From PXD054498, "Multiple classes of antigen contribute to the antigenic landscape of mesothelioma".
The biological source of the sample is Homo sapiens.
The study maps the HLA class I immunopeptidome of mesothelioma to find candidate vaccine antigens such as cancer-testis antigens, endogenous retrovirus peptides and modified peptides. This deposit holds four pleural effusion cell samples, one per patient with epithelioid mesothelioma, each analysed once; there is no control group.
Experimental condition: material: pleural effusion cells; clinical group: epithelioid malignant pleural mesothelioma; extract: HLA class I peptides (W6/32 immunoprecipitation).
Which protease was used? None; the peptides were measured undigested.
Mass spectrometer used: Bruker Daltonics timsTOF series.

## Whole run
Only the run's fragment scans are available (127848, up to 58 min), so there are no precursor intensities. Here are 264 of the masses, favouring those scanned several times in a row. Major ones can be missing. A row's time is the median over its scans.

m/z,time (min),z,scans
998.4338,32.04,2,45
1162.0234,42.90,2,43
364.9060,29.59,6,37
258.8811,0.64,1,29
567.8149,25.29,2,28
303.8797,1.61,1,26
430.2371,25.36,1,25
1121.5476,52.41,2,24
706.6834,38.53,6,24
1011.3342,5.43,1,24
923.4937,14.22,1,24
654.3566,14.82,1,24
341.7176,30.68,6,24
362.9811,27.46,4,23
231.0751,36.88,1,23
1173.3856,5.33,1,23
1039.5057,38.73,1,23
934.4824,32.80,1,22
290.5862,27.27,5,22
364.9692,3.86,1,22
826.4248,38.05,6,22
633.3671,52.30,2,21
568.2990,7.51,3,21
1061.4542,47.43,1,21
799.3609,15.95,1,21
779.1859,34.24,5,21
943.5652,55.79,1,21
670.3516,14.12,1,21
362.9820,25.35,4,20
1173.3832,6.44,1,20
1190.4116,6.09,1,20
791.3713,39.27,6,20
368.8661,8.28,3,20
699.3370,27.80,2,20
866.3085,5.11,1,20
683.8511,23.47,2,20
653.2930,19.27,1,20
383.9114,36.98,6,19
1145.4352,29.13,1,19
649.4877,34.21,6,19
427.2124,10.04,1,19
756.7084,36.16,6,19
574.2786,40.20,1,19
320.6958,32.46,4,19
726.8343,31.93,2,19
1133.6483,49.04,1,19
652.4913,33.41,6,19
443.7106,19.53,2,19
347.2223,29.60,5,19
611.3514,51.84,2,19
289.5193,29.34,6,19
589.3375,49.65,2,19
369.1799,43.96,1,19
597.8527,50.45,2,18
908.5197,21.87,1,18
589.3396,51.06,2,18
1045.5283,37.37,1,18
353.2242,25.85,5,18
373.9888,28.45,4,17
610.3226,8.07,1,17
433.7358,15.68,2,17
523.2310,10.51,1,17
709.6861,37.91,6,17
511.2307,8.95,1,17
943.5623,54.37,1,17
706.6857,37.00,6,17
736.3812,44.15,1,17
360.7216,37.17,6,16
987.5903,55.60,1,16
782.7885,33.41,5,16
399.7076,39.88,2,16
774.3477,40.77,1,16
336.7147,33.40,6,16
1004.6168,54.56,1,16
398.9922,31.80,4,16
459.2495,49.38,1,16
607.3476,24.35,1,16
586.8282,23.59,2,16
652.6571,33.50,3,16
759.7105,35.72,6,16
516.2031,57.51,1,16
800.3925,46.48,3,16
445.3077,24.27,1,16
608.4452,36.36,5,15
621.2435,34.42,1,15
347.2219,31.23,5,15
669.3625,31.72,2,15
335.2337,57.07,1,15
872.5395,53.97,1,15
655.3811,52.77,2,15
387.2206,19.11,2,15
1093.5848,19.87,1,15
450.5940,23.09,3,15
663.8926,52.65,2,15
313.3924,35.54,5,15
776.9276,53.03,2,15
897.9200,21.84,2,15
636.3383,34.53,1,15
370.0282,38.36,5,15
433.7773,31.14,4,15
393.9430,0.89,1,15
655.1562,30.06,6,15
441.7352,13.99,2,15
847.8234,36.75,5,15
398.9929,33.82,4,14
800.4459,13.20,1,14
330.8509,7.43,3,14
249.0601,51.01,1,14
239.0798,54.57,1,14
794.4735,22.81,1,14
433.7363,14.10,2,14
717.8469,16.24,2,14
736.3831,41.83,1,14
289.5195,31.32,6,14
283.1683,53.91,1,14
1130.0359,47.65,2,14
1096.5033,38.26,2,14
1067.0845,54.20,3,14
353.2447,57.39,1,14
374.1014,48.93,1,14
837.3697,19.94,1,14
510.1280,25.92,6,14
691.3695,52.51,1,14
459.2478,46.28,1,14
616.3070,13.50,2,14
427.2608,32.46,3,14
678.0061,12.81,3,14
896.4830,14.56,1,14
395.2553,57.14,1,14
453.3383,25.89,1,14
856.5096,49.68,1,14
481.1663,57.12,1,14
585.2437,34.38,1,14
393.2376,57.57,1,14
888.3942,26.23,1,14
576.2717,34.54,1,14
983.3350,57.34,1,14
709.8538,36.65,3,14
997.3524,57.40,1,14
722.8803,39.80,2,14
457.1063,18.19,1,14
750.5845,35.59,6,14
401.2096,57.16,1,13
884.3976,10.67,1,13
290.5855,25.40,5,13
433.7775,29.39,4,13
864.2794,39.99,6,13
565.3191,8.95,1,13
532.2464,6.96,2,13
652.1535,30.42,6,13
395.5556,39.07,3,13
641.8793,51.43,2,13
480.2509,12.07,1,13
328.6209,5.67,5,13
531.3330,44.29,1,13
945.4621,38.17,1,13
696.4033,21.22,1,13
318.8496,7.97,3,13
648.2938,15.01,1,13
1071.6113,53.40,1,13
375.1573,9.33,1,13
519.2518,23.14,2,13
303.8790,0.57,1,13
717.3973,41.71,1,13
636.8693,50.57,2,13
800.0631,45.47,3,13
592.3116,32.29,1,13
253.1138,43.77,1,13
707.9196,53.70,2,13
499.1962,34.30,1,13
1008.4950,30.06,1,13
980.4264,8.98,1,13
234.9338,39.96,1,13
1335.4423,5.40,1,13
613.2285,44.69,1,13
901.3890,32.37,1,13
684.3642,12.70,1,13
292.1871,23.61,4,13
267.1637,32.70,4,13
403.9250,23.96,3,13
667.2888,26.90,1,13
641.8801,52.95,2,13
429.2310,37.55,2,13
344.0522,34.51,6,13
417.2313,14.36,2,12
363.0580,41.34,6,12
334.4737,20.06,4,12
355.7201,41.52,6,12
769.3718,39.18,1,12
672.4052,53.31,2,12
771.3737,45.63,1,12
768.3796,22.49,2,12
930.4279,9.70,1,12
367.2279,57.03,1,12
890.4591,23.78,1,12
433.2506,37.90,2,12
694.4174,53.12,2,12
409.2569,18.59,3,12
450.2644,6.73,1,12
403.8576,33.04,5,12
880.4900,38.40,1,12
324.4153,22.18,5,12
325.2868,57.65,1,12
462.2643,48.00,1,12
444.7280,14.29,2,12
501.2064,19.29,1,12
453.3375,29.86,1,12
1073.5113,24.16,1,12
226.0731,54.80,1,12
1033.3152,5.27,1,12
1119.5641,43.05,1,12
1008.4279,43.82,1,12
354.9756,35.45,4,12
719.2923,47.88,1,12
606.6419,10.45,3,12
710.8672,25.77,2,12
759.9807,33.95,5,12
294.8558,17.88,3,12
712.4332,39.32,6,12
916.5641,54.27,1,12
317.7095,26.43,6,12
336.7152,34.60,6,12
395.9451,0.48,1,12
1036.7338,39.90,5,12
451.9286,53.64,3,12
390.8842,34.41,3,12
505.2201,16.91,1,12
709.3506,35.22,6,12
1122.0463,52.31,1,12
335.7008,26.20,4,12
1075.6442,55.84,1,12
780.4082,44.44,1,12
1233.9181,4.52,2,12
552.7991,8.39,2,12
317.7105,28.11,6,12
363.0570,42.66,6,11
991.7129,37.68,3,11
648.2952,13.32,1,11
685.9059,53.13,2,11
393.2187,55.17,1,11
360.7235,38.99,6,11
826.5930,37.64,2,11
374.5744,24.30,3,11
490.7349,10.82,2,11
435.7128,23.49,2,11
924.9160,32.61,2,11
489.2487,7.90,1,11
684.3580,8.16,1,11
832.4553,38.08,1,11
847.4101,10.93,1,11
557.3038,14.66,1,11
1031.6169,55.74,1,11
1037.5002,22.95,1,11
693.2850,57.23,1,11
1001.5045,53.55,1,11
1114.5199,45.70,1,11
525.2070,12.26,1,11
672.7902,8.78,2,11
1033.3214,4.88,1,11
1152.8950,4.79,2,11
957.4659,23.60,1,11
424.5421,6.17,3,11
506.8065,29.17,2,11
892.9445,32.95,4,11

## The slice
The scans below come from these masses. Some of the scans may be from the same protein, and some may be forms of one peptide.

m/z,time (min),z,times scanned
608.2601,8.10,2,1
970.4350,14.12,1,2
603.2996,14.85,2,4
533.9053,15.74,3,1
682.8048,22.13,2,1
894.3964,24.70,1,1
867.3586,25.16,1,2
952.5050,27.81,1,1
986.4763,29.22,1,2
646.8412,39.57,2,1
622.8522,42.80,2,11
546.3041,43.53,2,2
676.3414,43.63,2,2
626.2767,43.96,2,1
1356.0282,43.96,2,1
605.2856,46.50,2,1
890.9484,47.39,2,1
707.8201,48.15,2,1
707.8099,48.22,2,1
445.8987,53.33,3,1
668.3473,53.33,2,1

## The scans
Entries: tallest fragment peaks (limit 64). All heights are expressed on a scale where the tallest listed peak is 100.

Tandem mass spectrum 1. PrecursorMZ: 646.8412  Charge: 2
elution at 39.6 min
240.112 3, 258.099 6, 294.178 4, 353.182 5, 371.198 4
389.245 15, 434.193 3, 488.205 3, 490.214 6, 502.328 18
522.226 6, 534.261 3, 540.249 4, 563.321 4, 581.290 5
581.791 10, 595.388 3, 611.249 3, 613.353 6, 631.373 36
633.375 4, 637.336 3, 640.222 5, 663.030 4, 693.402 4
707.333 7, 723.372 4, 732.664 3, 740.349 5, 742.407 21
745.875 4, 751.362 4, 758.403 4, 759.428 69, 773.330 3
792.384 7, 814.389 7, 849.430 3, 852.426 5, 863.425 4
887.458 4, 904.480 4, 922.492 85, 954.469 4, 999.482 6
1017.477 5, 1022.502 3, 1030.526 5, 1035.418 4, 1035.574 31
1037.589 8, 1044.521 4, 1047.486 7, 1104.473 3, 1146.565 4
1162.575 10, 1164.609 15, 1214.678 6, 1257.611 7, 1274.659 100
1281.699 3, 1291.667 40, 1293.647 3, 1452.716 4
Likeliest peptide: QEIYQELTRL (very high, 99%)
From: CD209 antigen (CD209, Q9NNX6) (or a close relative)
What each peak is:
258.099	b2
353.182	b3-H2O
371.198	b3
389.245	y3
502.328	y4
534.261	b4
581.290	b9^2
613.353	y5-H2O
631.373	y5
742.407	y6-NH3
759.428	y6
773.330	b6-H2O
904.480	y7-H2O
922.492	y7
1035.574	y8
1164.609	y9

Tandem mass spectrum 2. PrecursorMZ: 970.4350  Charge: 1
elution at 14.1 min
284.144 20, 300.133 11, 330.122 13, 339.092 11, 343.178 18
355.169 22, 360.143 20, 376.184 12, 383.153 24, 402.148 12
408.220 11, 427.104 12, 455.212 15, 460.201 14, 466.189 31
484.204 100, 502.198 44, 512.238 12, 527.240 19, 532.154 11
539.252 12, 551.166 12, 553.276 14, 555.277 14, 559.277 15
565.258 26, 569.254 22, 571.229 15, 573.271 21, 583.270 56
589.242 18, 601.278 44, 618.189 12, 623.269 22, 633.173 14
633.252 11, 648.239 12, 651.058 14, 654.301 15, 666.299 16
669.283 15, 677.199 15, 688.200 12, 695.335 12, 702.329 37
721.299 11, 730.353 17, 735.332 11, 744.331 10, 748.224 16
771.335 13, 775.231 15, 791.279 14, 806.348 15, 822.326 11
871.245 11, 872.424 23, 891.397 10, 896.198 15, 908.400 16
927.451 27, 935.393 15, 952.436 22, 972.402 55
Likeliest peptide: EEAATVTSY (very high, 99%)
From: Helicase MOV-10 (MOV10, Q9HCE1)
What each peak is:
330.122	b3
383.153	b4-H2O
484.204	b5-H2O
502.198	b5
583.270	b6-H2O
601.278	b6
702.329	b7
771.335	b8-H2O
952.436	prec-H2O

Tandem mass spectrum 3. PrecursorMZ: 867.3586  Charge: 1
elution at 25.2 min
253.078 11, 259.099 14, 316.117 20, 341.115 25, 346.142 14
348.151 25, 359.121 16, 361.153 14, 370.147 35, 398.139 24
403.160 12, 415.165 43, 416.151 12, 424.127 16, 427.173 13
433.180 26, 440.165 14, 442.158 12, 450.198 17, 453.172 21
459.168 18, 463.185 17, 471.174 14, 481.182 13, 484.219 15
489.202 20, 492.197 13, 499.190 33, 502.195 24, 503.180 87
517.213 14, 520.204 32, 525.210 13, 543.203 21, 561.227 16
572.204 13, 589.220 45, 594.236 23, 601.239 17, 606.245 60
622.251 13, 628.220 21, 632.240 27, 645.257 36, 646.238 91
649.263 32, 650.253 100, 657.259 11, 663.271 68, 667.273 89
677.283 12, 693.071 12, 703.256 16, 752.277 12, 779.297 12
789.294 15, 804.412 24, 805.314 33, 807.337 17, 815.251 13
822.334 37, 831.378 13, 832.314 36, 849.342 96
Likeliest peptide: AEFSGNGW (very high, 99%)
From: CD209 antigen (CD209, Q9NNX6)
What each peak is:
259.099	int(SGN)
316.117	int(SGNG)
348.151	b3
415.165	y4-H2O
416.151	y4-NH3
433.180	y4
492.197	b5
502.195	y5-H2O
503.180	y5-NH3
520.204	y5
589.220	b6-NH3
606.245	b6
645.257	b7-H2O
646.238	b7-NH3
649.263	y6-H2O
650.253	y6-NH3
663.271	b7
667.273	y6
779.297	y7-NH3
849.342	prec-H2O

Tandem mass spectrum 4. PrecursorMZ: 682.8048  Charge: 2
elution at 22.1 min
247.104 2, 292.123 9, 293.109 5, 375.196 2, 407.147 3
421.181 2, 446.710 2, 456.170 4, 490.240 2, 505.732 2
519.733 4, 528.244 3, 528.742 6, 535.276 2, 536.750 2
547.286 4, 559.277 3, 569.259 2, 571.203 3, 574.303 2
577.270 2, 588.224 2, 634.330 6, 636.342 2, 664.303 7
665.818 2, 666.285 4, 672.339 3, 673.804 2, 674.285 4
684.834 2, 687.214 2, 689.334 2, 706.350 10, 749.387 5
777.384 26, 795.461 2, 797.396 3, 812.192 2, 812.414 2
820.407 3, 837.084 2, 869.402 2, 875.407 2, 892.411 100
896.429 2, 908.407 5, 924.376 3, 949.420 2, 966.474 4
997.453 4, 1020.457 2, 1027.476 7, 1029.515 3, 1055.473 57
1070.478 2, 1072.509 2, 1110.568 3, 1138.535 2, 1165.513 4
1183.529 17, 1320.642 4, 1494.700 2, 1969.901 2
Likeliest peptide: GEFRSSIDYQY (very high, 99%)
From: CCR4-NOT transcription complex subunit 8 (CNOT8, Q9UFF9)
What each peak is:
292.123	y2-H2O
293.109	y2-NH3
446.710	b8^2
456.170	y3-NH3
490.240	b4
519.733	b9-NH3^2
528.244	b9^2
571.203	y4-NH3
577.270	b5
588.224	y4
664.303	b6
673.804	prec-H2O^2
674.285	prec-NH3^2
749.387	a7
777.384	b7
892.411	b8
1027.476	a9
1055.473	b9
1165.513	b10-H2O
1183.529	b10

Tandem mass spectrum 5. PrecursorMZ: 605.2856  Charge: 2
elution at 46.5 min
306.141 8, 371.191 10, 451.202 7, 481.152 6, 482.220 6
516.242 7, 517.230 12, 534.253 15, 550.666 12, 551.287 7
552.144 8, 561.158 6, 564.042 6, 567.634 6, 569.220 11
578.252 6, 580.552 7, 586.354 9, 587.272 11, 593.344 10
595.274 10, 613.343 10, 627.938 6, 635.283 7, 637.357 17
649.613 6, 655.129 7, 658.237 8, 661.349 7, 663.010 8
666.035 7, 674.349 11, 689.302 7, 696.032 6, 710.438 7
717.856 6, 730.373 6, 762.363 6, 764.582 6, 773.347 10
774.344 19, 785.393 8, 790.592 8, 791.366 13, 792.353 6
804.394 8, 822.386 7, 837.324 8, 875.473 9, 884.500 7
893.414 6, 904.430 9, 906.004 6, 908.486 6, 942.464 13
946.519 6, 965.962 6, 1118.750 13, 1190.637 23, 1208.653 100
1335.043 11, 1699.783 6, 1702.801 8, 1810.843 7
Likeliest peptide: QEIYQELTW (high, 85%)
From: CD209 antigen (CD209, Q9NNX6)
What each peak is:
306.141	y2
371.191	b3
516.242	b4-H2O
517.230	b4-NH3
534.253	b4
773.347	b6-H2O
774.344	b6-NH3
791.366	b6
822.386	y6-NH3
904.430	b7

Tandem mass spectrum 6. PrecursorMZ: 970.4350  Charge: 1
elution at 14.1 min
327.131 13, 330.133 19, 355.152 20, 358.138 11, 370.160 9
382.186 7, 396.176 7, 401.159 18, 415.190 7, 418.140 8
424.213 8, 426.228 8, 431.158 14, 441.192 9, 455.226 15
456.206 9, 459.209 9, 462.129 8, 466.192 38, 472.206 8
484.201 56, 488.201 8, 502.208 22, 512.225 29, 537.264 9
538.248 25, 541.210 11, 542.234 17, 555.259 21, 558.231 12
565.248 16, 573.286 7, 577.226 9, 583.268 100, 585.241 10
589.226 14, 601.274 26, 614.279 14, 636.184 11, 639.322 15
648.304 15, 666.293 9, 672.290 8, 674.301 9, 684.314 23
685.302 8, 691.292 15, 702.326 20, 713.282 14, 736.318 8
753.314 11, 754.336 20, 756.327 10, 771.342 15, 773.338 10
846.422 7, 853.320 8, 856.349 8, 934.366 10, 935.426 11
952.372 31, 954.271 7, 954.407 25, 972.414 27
Same precursor as scan 2 and at about the same time. Shared peaks include scan 2's b5, b6 and b7.
Likeliest peptide: EEAATVTSY (very high, 99%)
From: Helicase MOV-10 (MOV10, Q9HCE1)
What each peak is:
330.133	b3
370.160	y3
401.159	b4
484.201	b5-H2O
502.208	b5
573.286	a6
583.268	b6-H2O
601.274	b6
684.314	b7-H2O
702.326	b7
771.342	b8-H2O

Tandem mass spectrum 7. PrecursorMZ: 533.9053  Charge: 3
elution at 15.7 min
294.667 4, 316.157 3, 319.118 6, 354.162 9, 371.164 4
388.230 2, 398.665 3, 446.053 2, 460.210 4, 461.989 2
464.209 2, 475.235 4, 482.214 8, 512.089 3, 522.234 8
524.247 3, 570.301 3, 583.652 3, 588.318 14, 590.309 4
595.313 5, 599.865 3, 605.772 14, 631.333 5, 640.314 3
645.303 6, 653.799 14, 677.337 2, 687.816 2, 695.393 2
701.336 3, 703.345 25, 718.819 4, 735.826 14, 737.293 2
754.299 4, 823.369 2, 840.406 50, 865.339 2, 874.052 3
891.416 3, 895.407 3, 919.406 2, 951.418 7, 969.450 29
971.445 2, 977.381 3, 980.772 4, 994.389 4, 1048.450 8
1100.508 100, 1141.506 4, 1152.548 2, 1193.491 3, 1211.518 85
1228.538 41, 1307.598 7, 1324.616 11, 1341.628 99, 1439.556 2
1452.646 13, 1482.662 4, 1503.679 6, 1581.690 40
Likeliest peptide: EELQMEHDIRHY (very high, 99%)
From: Helicase MOV-10 (MOV10, Q9HCE1)
What each peak is:
294.667	y4^2
354.162	b3-H2O
475.235	y3
482.214	b4-H2O
588.318	y4
605.772	y9-H2O^2
703.345	y5
735.826	y11^2
823.369	y6-NH3
840.406	y6
951.418	y7-H2O
969.450	y7
994.389	b8-H2O
1100.508	y8
1211.518	y9-NH3
1228.538	y9
1324.616	y10-NH3
1341.628	y10
1452.646	y11-H2O

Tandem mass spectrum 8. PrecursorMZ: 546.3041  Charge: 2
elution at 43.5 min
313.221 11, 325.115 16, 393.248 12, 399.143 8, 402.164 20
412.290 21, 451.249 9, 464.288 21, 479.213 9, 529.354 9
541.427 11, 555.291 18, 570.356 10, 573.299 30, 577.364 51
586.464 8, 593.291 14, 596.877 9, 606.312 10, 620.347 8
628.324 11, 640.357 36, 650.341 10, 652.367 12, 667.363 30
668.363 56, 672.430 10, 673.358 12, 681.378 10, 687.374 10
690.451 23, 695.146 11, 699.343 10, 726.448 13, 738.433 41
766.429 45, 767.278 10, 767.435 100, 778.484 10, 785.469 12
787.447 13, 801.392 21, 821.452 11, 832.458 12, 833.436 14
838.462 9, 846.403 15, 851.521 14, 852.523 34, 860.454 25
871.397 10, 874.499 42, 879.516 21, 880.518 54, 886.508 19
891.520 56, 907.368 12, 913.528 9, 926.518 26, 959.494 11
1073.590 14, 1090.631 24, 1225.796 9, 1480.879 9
Likeliest peptide: AENSLLAKVF (very high, 99%)
From: Non-homologous end-joining factor 1 (NHEJ1, Q9H9Q4)
What each peak is:
313.221	int(LAK)
393.248	y3
402.164	b4
412.290	int(LAKV)
464.288	y4
577.364	y5
628.324	b6
690.451	y6
699.343	b7
874.499	y8-NH3
891.520	y8
926.518	b9

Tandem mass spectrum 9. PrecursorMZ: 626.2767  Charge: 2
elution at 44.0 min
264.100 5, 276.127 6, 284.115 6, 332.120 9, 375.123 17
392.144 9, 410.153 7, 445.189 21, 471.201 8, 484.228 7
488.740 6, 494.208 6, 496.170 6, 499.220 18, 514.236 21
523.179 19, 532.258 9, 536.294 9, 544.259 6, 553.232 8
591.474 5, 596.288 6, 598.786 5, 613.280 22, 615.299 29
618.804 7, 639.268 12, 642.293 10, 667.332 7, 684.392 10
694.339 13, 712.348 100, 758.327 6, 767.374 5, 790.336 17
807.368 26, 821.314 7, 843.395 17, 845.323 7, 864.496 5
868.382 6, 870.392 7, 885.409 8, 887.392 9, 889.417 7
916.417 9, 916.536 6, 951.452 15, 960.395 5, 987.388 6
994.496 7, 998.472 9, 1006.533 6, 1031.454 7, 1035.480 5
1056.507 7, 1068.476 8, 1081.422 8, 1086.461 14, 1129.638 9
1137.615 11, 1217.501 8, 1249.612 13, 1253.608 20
Likeliest peptide: SELDPAVMDQF (very high, 99%)
From: S-adenosylmethionine decarboxylase proenzyme (AMD1, P17707)
What each peak is:
392.144	y3-NH3
445.189	b4
514.236	int(PAVMD)
523.179	y4-NH3
613.280	b6
639.268	y5
642.293	int(PAVMDQ)
694.339	b7-H2O
712.348	b7
790.336	y7-NH3
807.368	y7
843.395	b8
1035.480	y9
1068.476	b10-H2O
1086.461	b10

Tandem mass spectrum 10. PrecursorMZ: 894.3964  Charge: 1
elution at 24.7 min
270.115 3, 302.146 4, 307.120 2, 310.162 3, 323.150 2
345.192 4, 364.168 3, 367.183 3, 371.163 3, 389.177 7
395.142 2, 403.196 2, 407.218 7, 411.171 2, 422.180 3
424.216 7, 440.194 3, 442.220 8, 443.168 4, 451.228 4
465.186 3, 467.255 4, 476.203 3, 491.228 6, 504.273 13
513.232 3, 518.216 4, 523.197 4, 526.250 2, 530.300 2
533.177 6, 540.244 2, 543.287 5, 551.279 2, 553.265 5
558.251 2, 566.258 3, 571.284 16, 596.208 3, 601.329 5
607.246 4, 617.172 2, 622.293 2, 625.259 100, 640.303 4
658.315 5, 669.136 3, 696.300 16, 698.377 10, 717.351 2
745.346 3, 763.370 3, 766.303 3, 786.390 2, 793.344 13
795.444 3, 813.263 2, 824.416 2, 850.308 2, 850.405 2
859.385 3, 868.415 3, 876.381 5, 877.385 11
Likeliest peptide: TPAPGFSSM (very high, 99%)
From: Helicase MOV-10 (MOV10, Q9HCE1)
What each peak is:
302.146	int(PGF)
389.177	int(PGFS)
424.216	b5
476.203	int(PGFSS)
543.287	a6
571.284	b6
607.246	y6-H2O
625.259	y6
640.303	b7-H2O
658.315	b7
696.300	y7
717.351	a8
745.346	b8
793.344	y8
876.381	prec-H2O

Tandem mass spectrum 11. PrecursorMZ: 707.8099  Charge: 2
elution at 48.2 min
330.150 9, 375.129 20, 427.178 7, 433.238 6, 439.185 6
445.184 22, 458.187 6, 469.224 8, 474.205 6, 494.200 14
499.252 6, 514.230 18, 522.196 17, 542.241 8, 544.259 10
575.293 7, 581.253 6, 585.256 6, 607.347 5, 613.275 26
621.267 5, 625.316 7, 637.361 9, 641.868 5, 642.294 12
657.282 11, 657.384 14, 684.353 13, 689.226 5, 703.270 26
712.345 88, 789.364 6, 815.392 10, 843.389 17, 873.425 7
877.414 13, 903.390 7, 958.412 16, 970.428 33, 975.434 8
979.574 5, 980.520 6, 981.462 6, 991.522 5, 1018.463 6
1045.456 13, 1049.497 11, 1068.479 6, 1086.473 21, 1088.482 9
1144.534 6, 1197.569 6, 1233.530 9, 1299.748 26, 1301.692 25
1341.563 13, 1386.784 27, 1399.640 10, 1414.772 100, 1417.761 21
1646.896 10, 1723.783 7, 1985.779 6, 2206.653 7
Relative to scan 9, this peptide measures about 163.07 Da heavier. Shared peaks include that scan's b4, b6, b7, b8 and b10. Moved by the same mass: scan 9's y7 to 970.428 (y8 here).
Likeliest peptide: SELDPAVMDQFY (very high, 99%)
From: S-adenosylmethionine decarboxylase proenzyme (AMD1, P17707)
What each peak is:
375.129	int(MDQ)
427.178	b4-H2O
445.184	b4
474.205	int(VMDQ)
514.230	int(PAVMD)
522.196	int(MDQF)
542.241	b5
613.275	b6
642.294	int(PAVMDQ)
684.353	a7
703.270	y5
712.345	b7
815.392	a8
843.389	b8
958.412	b9
970.428	y8
1068.479	b10-H2O
1086.473	b10
1233.530	b11

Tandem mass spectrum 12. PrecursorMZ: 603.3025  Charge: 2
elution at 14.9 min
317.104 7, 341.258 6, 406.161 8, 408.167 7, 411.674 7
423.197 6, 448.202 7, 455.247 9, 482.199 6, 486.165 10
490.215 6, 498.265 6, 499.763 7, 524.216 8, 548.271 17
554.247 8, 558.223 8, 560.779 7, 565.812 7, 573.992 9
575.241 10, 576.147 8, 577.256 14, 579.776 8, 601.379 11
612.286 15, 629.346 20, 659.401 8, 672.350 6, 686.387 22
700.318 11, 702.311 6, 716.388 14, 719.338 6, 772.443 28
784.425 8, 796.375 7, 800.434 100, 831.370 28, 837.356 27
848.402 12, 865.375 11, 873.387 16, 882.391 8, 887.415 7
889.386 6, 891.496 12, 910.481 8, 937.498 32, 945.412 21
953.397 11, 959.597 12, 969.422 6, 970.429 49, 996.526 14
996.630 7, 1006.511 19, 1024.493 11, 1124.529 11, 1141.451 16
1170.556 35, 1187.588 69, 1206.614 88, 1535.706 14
Likeliest peptide: RLVPYGNHSY (very high, 99%)
From: Beclin-1 (BECN1, Q14457)
What each peak is:
341.258	a3
406.161	y3
577.256	y5
686.387	b6
772.443	a7
800.434	b7
837.356	y7
937.498	b8
996.526	a9
1006.511	b9-H2O
1024.493	b9

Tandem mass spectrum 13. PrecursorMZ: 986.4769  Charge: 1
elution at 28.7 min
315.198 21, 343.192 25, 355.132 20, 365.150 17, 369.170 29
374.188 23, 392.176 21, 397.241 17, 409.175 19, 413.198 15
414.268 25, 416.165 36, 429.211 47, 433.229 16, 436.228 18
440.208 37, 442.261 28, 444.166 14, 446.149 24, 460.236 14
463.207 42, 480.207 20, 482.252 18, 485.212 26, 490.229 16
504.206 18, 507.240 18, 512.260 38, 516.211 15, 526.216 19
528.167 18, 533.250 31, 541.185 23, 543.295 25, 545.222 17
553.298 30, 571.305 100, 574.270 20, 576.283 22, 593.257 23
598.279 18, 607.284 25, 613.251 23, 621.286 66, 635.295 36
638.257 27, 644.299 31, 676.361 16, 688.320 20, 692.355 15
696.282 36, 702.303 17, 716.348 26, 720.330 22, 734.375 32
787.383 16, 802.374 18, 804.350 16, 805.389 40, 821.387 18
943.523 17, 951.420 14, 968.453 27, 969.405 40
Likeliest peptide: ASAIVEYAY (very high, 99%)
From: Pumilio homolog 3 (PUM3, Q15397)
What each peak is:
315.198	a4
343.192	b4
392.176	int(VEY)
414.268	a5
416.165	y3
442.261	b5
545.222	y4
553.298	b6-H2O
571.305	b6
644.299	y5
716.348	b7-H2O
734.375	b7
787.383	b8-H2O
805.389	b8
968.453	prec-H2O

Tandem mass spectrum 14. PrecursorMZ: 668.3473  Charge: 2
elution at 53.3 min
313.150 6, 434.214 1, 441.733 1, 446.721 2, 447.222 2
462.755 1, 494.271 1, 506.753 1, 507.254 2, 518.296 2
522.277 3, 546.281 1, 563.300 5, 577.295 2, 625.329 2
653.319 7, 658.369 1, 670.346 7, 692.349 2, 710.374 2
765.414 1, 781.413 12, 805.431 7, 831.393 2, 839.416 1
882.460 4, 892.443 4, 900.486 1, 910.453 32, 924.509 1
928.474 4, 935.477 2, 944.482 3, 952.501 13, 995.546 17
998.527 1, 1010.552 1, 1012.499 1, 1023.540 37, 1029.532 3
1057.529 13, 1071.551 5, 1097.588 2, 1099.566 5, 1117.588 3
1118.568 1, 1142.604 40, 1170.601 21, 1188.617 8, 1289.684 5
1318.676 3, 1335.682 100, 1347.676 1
Likeliest peptide: AFFRMKELFF (very high, 99%)
From: CCR4-NOT transcription complex subunit 8 (CNOT8, Q9UFF9)
What each peak is:
313.150	y2
446.721	b7-H2O^2
447.222	b7-NH3^2
518.296	int(KELF)
522.277	b4
563.300	int(FRMK)
577.295	b9-NH3^2
625.329	a5
653.319	b5
781.413	b6
882.460	a7
892.443	b7-H2O
910.453	b7
952.501	y7-H2O
995.546	a8
1023.540	b8
1099.566	y8-H2O
1117.588	y8
1142.604	a9
1170.601	b9
1335.682	prec

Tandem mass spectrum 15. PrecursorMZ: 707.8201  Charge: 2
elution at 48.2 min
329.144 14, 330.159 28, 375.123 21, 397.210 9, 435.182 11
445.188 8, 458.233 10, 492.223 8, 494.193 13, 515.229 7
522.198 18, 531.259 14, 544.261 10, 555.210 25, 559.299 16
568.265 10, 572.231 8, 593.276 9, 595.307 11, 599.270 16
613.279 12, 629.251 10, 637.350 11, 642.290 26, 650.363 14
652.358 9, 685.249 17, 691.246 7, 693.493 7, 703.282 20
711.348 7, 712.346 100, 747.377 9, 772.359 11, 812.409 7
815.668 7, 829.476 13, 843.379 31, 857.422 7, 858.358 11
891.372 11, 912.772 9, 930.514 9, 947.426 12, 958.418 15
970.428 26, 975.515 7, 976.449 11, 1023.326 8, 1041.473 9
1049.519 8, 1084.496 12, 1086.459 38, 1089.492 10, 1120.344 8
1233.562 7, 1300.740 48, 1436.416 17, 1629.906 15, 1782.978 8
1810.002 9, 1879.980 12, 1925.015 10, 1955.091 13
The same precursor as scan 11 and at about the same time. The peaks in common include that scan's b4, b6, b7, b8, b9, b10, y5 and y8.
Likeliest peptide: SELDPAVMDQFY (high, 90%)
From: S-adenosylmethionine decarboxylase proenzyme (AMD1, P17707)
What each peak is:
329.144	y2
330.159	b3
397.210	int(LDPA)
445.188	b4
522.198	int(MDQF)
555.210	y4-NH3
572.231	y4
613.279	b6
642.290	int(PAVMDQ)
685.249	y5-H2O
703.282	y5
712.346	b7
843.379	b8
958.418	b9
970.428	y8
1086.459	b10
1233.562	b11

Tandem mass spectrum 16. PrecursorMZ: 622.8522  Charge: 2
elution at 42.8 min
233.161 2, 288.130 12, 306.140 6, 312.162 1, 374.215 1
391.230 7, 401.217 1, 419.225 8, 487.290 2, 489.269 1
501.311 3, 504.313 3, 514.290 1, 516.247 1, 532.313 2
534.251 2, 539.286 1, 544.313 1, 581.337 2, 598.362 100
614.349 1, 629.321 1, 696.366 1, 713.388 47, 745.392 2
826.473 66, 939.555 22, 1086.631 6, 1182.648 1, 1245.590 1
Likeliest peptide: no confident match

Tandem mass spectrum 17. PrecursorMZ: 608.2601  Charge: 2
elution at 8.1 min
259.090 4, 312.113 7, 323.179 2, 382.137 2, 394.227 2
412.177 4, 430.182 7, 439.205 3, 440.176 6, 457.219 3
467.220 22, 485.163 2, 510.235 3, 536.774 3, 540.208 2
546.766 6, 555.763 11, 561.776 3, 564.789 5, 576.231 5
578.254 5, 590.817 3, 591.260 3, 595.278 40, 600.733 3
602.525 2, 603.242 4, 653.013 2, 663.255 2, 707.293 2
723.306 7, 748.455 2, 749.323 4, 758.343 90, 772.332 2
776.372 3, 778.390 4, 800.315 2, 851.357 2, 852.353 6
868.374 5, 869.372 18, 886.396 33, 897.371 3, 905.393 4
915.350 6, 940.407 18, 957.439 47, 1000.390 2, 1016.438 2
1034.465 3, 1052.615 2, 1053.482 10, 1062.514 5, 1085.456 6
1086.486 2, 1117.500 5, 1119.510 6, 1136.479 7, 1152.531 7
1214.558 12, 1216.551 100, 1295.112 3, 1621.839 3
Likeliest peptide: EEAQYQREY (very high, 99%)
From: Beclin-1 (BECN1, Q14457)
What each peak is:
259.090	b2
312.113	b3-H2O
440.176	b4-H2O
467.220	y3
578.254	y4-NH3
595.278	y4
603.242	b5-H2O
758.343	y5
868.374	y6-H2O
869.372	y6-NH3
886.396	y6
905.393	b7
940.407	y7-NH3
957.439	y7
1016.438	b8-H2O
1034.465	b8
1086.486	y8

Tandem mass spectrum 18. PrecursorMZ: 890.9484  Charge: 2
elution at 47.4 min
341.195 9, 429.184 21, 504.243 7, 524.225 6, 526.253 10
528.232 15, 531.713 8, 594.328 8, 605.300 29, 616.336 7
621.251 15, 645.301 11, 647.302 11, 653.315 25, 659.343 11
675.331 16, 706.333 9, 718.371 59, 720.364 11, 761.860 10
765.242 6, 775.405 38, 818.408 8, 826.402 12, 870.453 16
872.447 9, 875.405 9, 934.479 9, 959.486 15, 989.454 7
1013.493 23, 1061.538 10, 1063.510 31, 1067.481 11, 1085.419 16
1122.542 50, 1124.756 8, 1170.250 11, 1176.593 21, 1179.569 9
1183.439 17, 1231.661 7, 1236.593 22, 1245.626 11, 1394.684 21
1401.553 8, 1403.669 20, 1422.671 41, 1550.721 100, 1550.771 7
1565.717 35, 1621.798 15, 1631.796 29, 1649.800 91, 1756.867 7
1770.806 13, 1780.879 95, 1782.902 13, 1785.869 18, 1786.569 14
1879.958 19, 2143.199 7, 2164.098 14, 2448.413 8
Likeliest peptide: FVRSDLGPSYGGWQVL (very high, 99%)
From: Protein-glutamine gamma-glutamyltransferase E (TGM3, Q08188)
What each peak is:
429.184	int(GGWQ)
605.300	b5
659.343	y6
718.371	b6
775.405	b7
872.447	b8
959.486	b9
989.454	y9-NH3
1063.510	y10
1122.542	b10
1176.593	y11
1179.569	b11
1236.593	b12
1394.684	a13
1422.671	b13
1550.721	b14
1621.798	a15
1631.796	b15-H2O
1649.800	b15
1780.879	prec

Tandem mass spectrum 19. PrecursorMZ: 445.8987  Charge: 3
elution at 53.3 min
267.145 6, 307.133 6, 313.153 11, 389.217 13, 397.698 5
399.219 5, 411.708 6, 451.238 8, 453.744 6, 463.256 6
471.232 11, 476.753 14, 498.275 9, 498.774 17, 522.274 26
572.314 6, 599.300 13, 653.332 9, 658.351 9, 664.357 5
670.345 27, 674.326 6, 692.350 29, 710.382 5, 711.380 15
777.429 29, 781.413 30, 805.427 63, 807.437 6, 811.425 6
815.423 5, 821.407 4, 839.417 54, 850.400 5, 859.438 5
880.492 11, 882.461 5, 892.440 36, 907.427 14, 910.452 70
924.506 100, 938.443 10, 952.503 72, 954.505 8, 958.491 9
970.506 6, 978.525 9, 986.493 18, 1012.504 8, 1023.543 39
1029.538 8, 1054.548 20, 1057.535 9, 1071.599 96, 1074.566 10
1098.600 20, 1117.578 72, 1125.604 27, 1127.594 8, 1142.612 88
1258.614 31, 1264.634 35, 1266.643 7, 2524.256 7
Same neutral mass as scan 14, at another charge and at about the same time. Shared peaks include that scan's b4, b5, b6, b7, b8, y2 and y8.
Likeliest peptide: AFFRMKELFF (very high, 99%)
From: CCR4-NOT transcription complex subunit 8 (CNOT8, Q9UFF9)
What each peak is:
313.153	y2
451.238	int(FFR)
476.753	y7-H2O^2
522.274	b4
653.332	b5
781.413	b6
882.461	a7
892.440	b7-H2O
910.452	b7
952.503	y7-H2O
970.506	y7
1023.543	b8
1117.578	y8
1264.634	y9

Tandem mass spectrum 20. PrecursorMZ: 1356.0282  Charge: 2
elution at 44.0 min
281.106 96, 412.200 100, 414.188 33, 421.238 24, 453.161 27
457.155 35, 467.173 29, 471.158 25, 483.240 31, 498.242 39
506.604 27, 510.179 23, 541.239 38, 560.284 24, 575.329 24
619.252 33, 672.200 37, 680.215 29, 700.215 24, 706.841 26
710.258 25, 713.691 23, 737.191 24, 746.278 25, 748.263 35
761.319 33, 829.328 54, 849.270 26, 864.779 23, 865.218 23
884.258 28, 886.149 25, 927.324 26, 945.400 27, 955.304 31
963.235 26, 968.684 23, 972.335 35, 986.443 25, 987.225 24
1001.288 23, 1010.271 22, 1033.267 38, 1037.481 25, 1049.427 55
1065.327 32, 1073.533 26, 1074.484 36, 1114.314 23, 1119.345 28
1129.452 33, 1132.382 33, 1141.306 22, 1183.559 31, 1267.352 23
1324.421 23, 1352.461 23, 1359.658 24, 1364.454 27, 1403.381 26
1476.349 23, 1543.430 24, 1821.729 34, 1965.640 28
Likeliest peptide: unassigned

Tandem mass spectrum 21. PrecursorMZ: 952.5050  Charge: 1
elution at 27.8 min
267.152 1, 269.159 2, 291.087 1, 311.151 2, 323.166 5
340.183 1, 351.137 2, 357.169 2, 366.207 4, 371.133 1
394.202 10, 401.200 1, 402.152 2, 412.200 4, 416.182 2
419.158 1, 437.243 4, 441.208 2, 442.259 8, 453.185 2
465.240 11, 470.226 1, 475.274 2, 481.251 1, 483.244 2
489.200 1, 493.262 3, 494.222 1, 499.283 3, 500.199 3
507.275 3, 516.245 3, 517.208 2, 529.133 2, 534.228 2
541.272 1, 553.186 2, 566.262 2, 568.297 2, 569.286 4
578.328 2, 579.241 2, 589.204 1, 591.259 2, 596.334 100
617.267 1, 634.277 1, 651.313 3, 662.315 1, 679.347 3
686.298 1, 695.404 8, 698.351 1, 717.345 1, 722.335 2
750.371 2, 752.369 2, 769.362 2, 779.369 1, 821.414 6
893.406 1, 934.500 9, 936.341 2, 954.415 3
Likeliest peptide: QEVPGPAAAL (very high, 99%)
From: Proline-rich nuclear receptor coactivator 1 (PNRC1, Q12796)
What each peak is:
323.166	int(PGPA)
357.169	b3
394.202	int(PGPAA)
442.259	y5
465.240	int(PGPAAA)
494.222	b5-NH3
499.283	y6
591.259	b6-NH3
596.334	y7
662.315	b7-NH3
679.347	b7
695.404	y8
750.371	b8
821.414	b9
934.500	prec-H2O

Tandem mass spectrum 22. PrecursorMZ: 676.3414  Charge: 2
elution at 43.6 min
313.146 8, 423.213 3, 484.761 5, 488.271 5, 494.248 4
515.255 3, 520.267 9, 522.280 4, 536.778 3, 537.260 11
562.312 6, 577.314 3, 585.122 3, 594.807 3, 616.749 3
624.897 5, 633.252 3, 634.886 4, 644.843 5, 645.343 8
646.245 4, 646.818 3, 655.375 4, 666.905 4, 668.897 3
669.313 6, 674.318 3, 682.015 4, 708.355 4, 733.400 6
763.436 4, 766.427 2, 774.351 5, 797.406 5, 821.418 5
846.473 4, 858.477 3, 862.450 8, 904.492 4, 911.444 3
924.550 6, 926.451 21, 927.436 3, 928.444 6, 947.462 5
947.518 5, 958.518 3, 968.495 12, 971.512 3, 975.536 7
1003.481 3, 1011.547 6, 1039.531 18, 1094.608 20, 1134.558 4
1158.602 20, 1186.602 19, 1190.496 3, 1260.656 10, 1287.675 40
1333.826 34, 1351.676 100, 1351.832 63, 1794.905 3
Relative to scan 14, this peptide measures about 15.99 Da heavier. The peaks in common include that scan's b4 and y2. Shifted by that mass: scan 14's b5 to 669.313, b6 to 797.406, b7 to 926.451, b8 to 1039.531, b9 to 1186.602.
Likeliest peptide: AFFRM(+15.99)KELFF (very high, 99%)
From: CCR4-NOT transcription complex subunit 8 (CNOT8, Q9UFF9)
What each peak is:
313.146	y2
520.267	b8^2
522.280	b4
537.260	y4-H2O
669.313	b5
733.400	b6-CH4SO
797.406	b6
862.450	b7-CH4SO
926.451	b7
968.495	y7-H2O
975.536	b8-CH4SO
1011.547	a8
1039.531	b8
1158.602	a9
1186.602	b9
1351.676	prec

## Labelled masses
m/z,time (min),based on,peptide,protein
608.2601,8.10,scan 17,EEAQYQREY,BECN1
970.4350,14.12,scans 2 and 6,EEAATVTSY,MOV10
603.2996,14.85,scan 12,RLVPYGNHSY,BECN1
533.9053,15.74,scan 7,EELQMEHDIRHY,MOV10
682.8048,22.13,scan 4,GEFRSSIDYQY,CNOT8
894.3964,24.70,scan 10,TPAPGFSSM,MOV10
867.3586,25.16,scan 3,AEFSGNGW,CD209
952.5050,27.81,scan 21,QEVPGPAAAL,PNRC1
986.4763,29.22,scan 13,ASAIVEYAY,PUM3
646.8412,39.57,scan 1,QEIYQELTRL,CD209 (or a close relative)
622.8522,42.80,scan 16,unknown,-
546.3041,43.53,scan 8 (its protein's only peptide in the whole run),AENSLLAKVF,NHEJ1 (rests on one peptide)
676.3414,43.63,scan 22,AFFRM(+15.99)KELFF,CNOT8
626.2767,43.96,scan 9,SELDPAVMDQF,AMD1
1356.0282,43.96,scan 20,unknown,-
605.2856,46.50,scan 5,QEIYQELTW,CD209
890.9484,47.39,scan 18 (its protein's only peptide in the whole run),FVRSDLGPSYGGWQVL,TGM3 (rests on one peptide)
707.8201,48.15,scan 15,SELDPAVMDQFY,AMD1
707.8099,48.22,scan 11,SELDPAVMDQFY,AMD1
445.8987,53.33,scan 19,AFFRMKELFF,CNOT8
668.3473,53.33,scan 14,AFFRMKELFF,CNOT8

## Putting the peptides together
- Scans 1, 3 and 5: 3 peptides of CD209 antigen (CD209, Q9NNX6). These scans cover residues 121-130, 144-152 and 357-364 of its 404 residues. 1 of the peptides could also come from a close relative.
- Scans 2, 6, 7 and 10: 3 peptides of Helicase MOV-10 (MOV10, Q9HCE1). These scans cover residues 49-57, 347-358 and 798-806 of its 1003 residues.
- Scans 4, 14, 19 and 22: 2 peptides of CCR4-NOT transcription complex subunit 8 (CNOT8, Q9UFF9). These scans cover residues 52-62 and 237-246 of its 292 residues.
- Scans 9, 11 and 15: 2 peptides of S-adenosylmethionine decarboxylase proenzyme (AMD1, P17707). These scans cover residues 182-193 of its 334 residues.
- Scans 12 and 17: 2 peptides of Beclin-1 (BECN1, Q14457). These scans cover residues 225-233 and 329-338 of its 450 residues.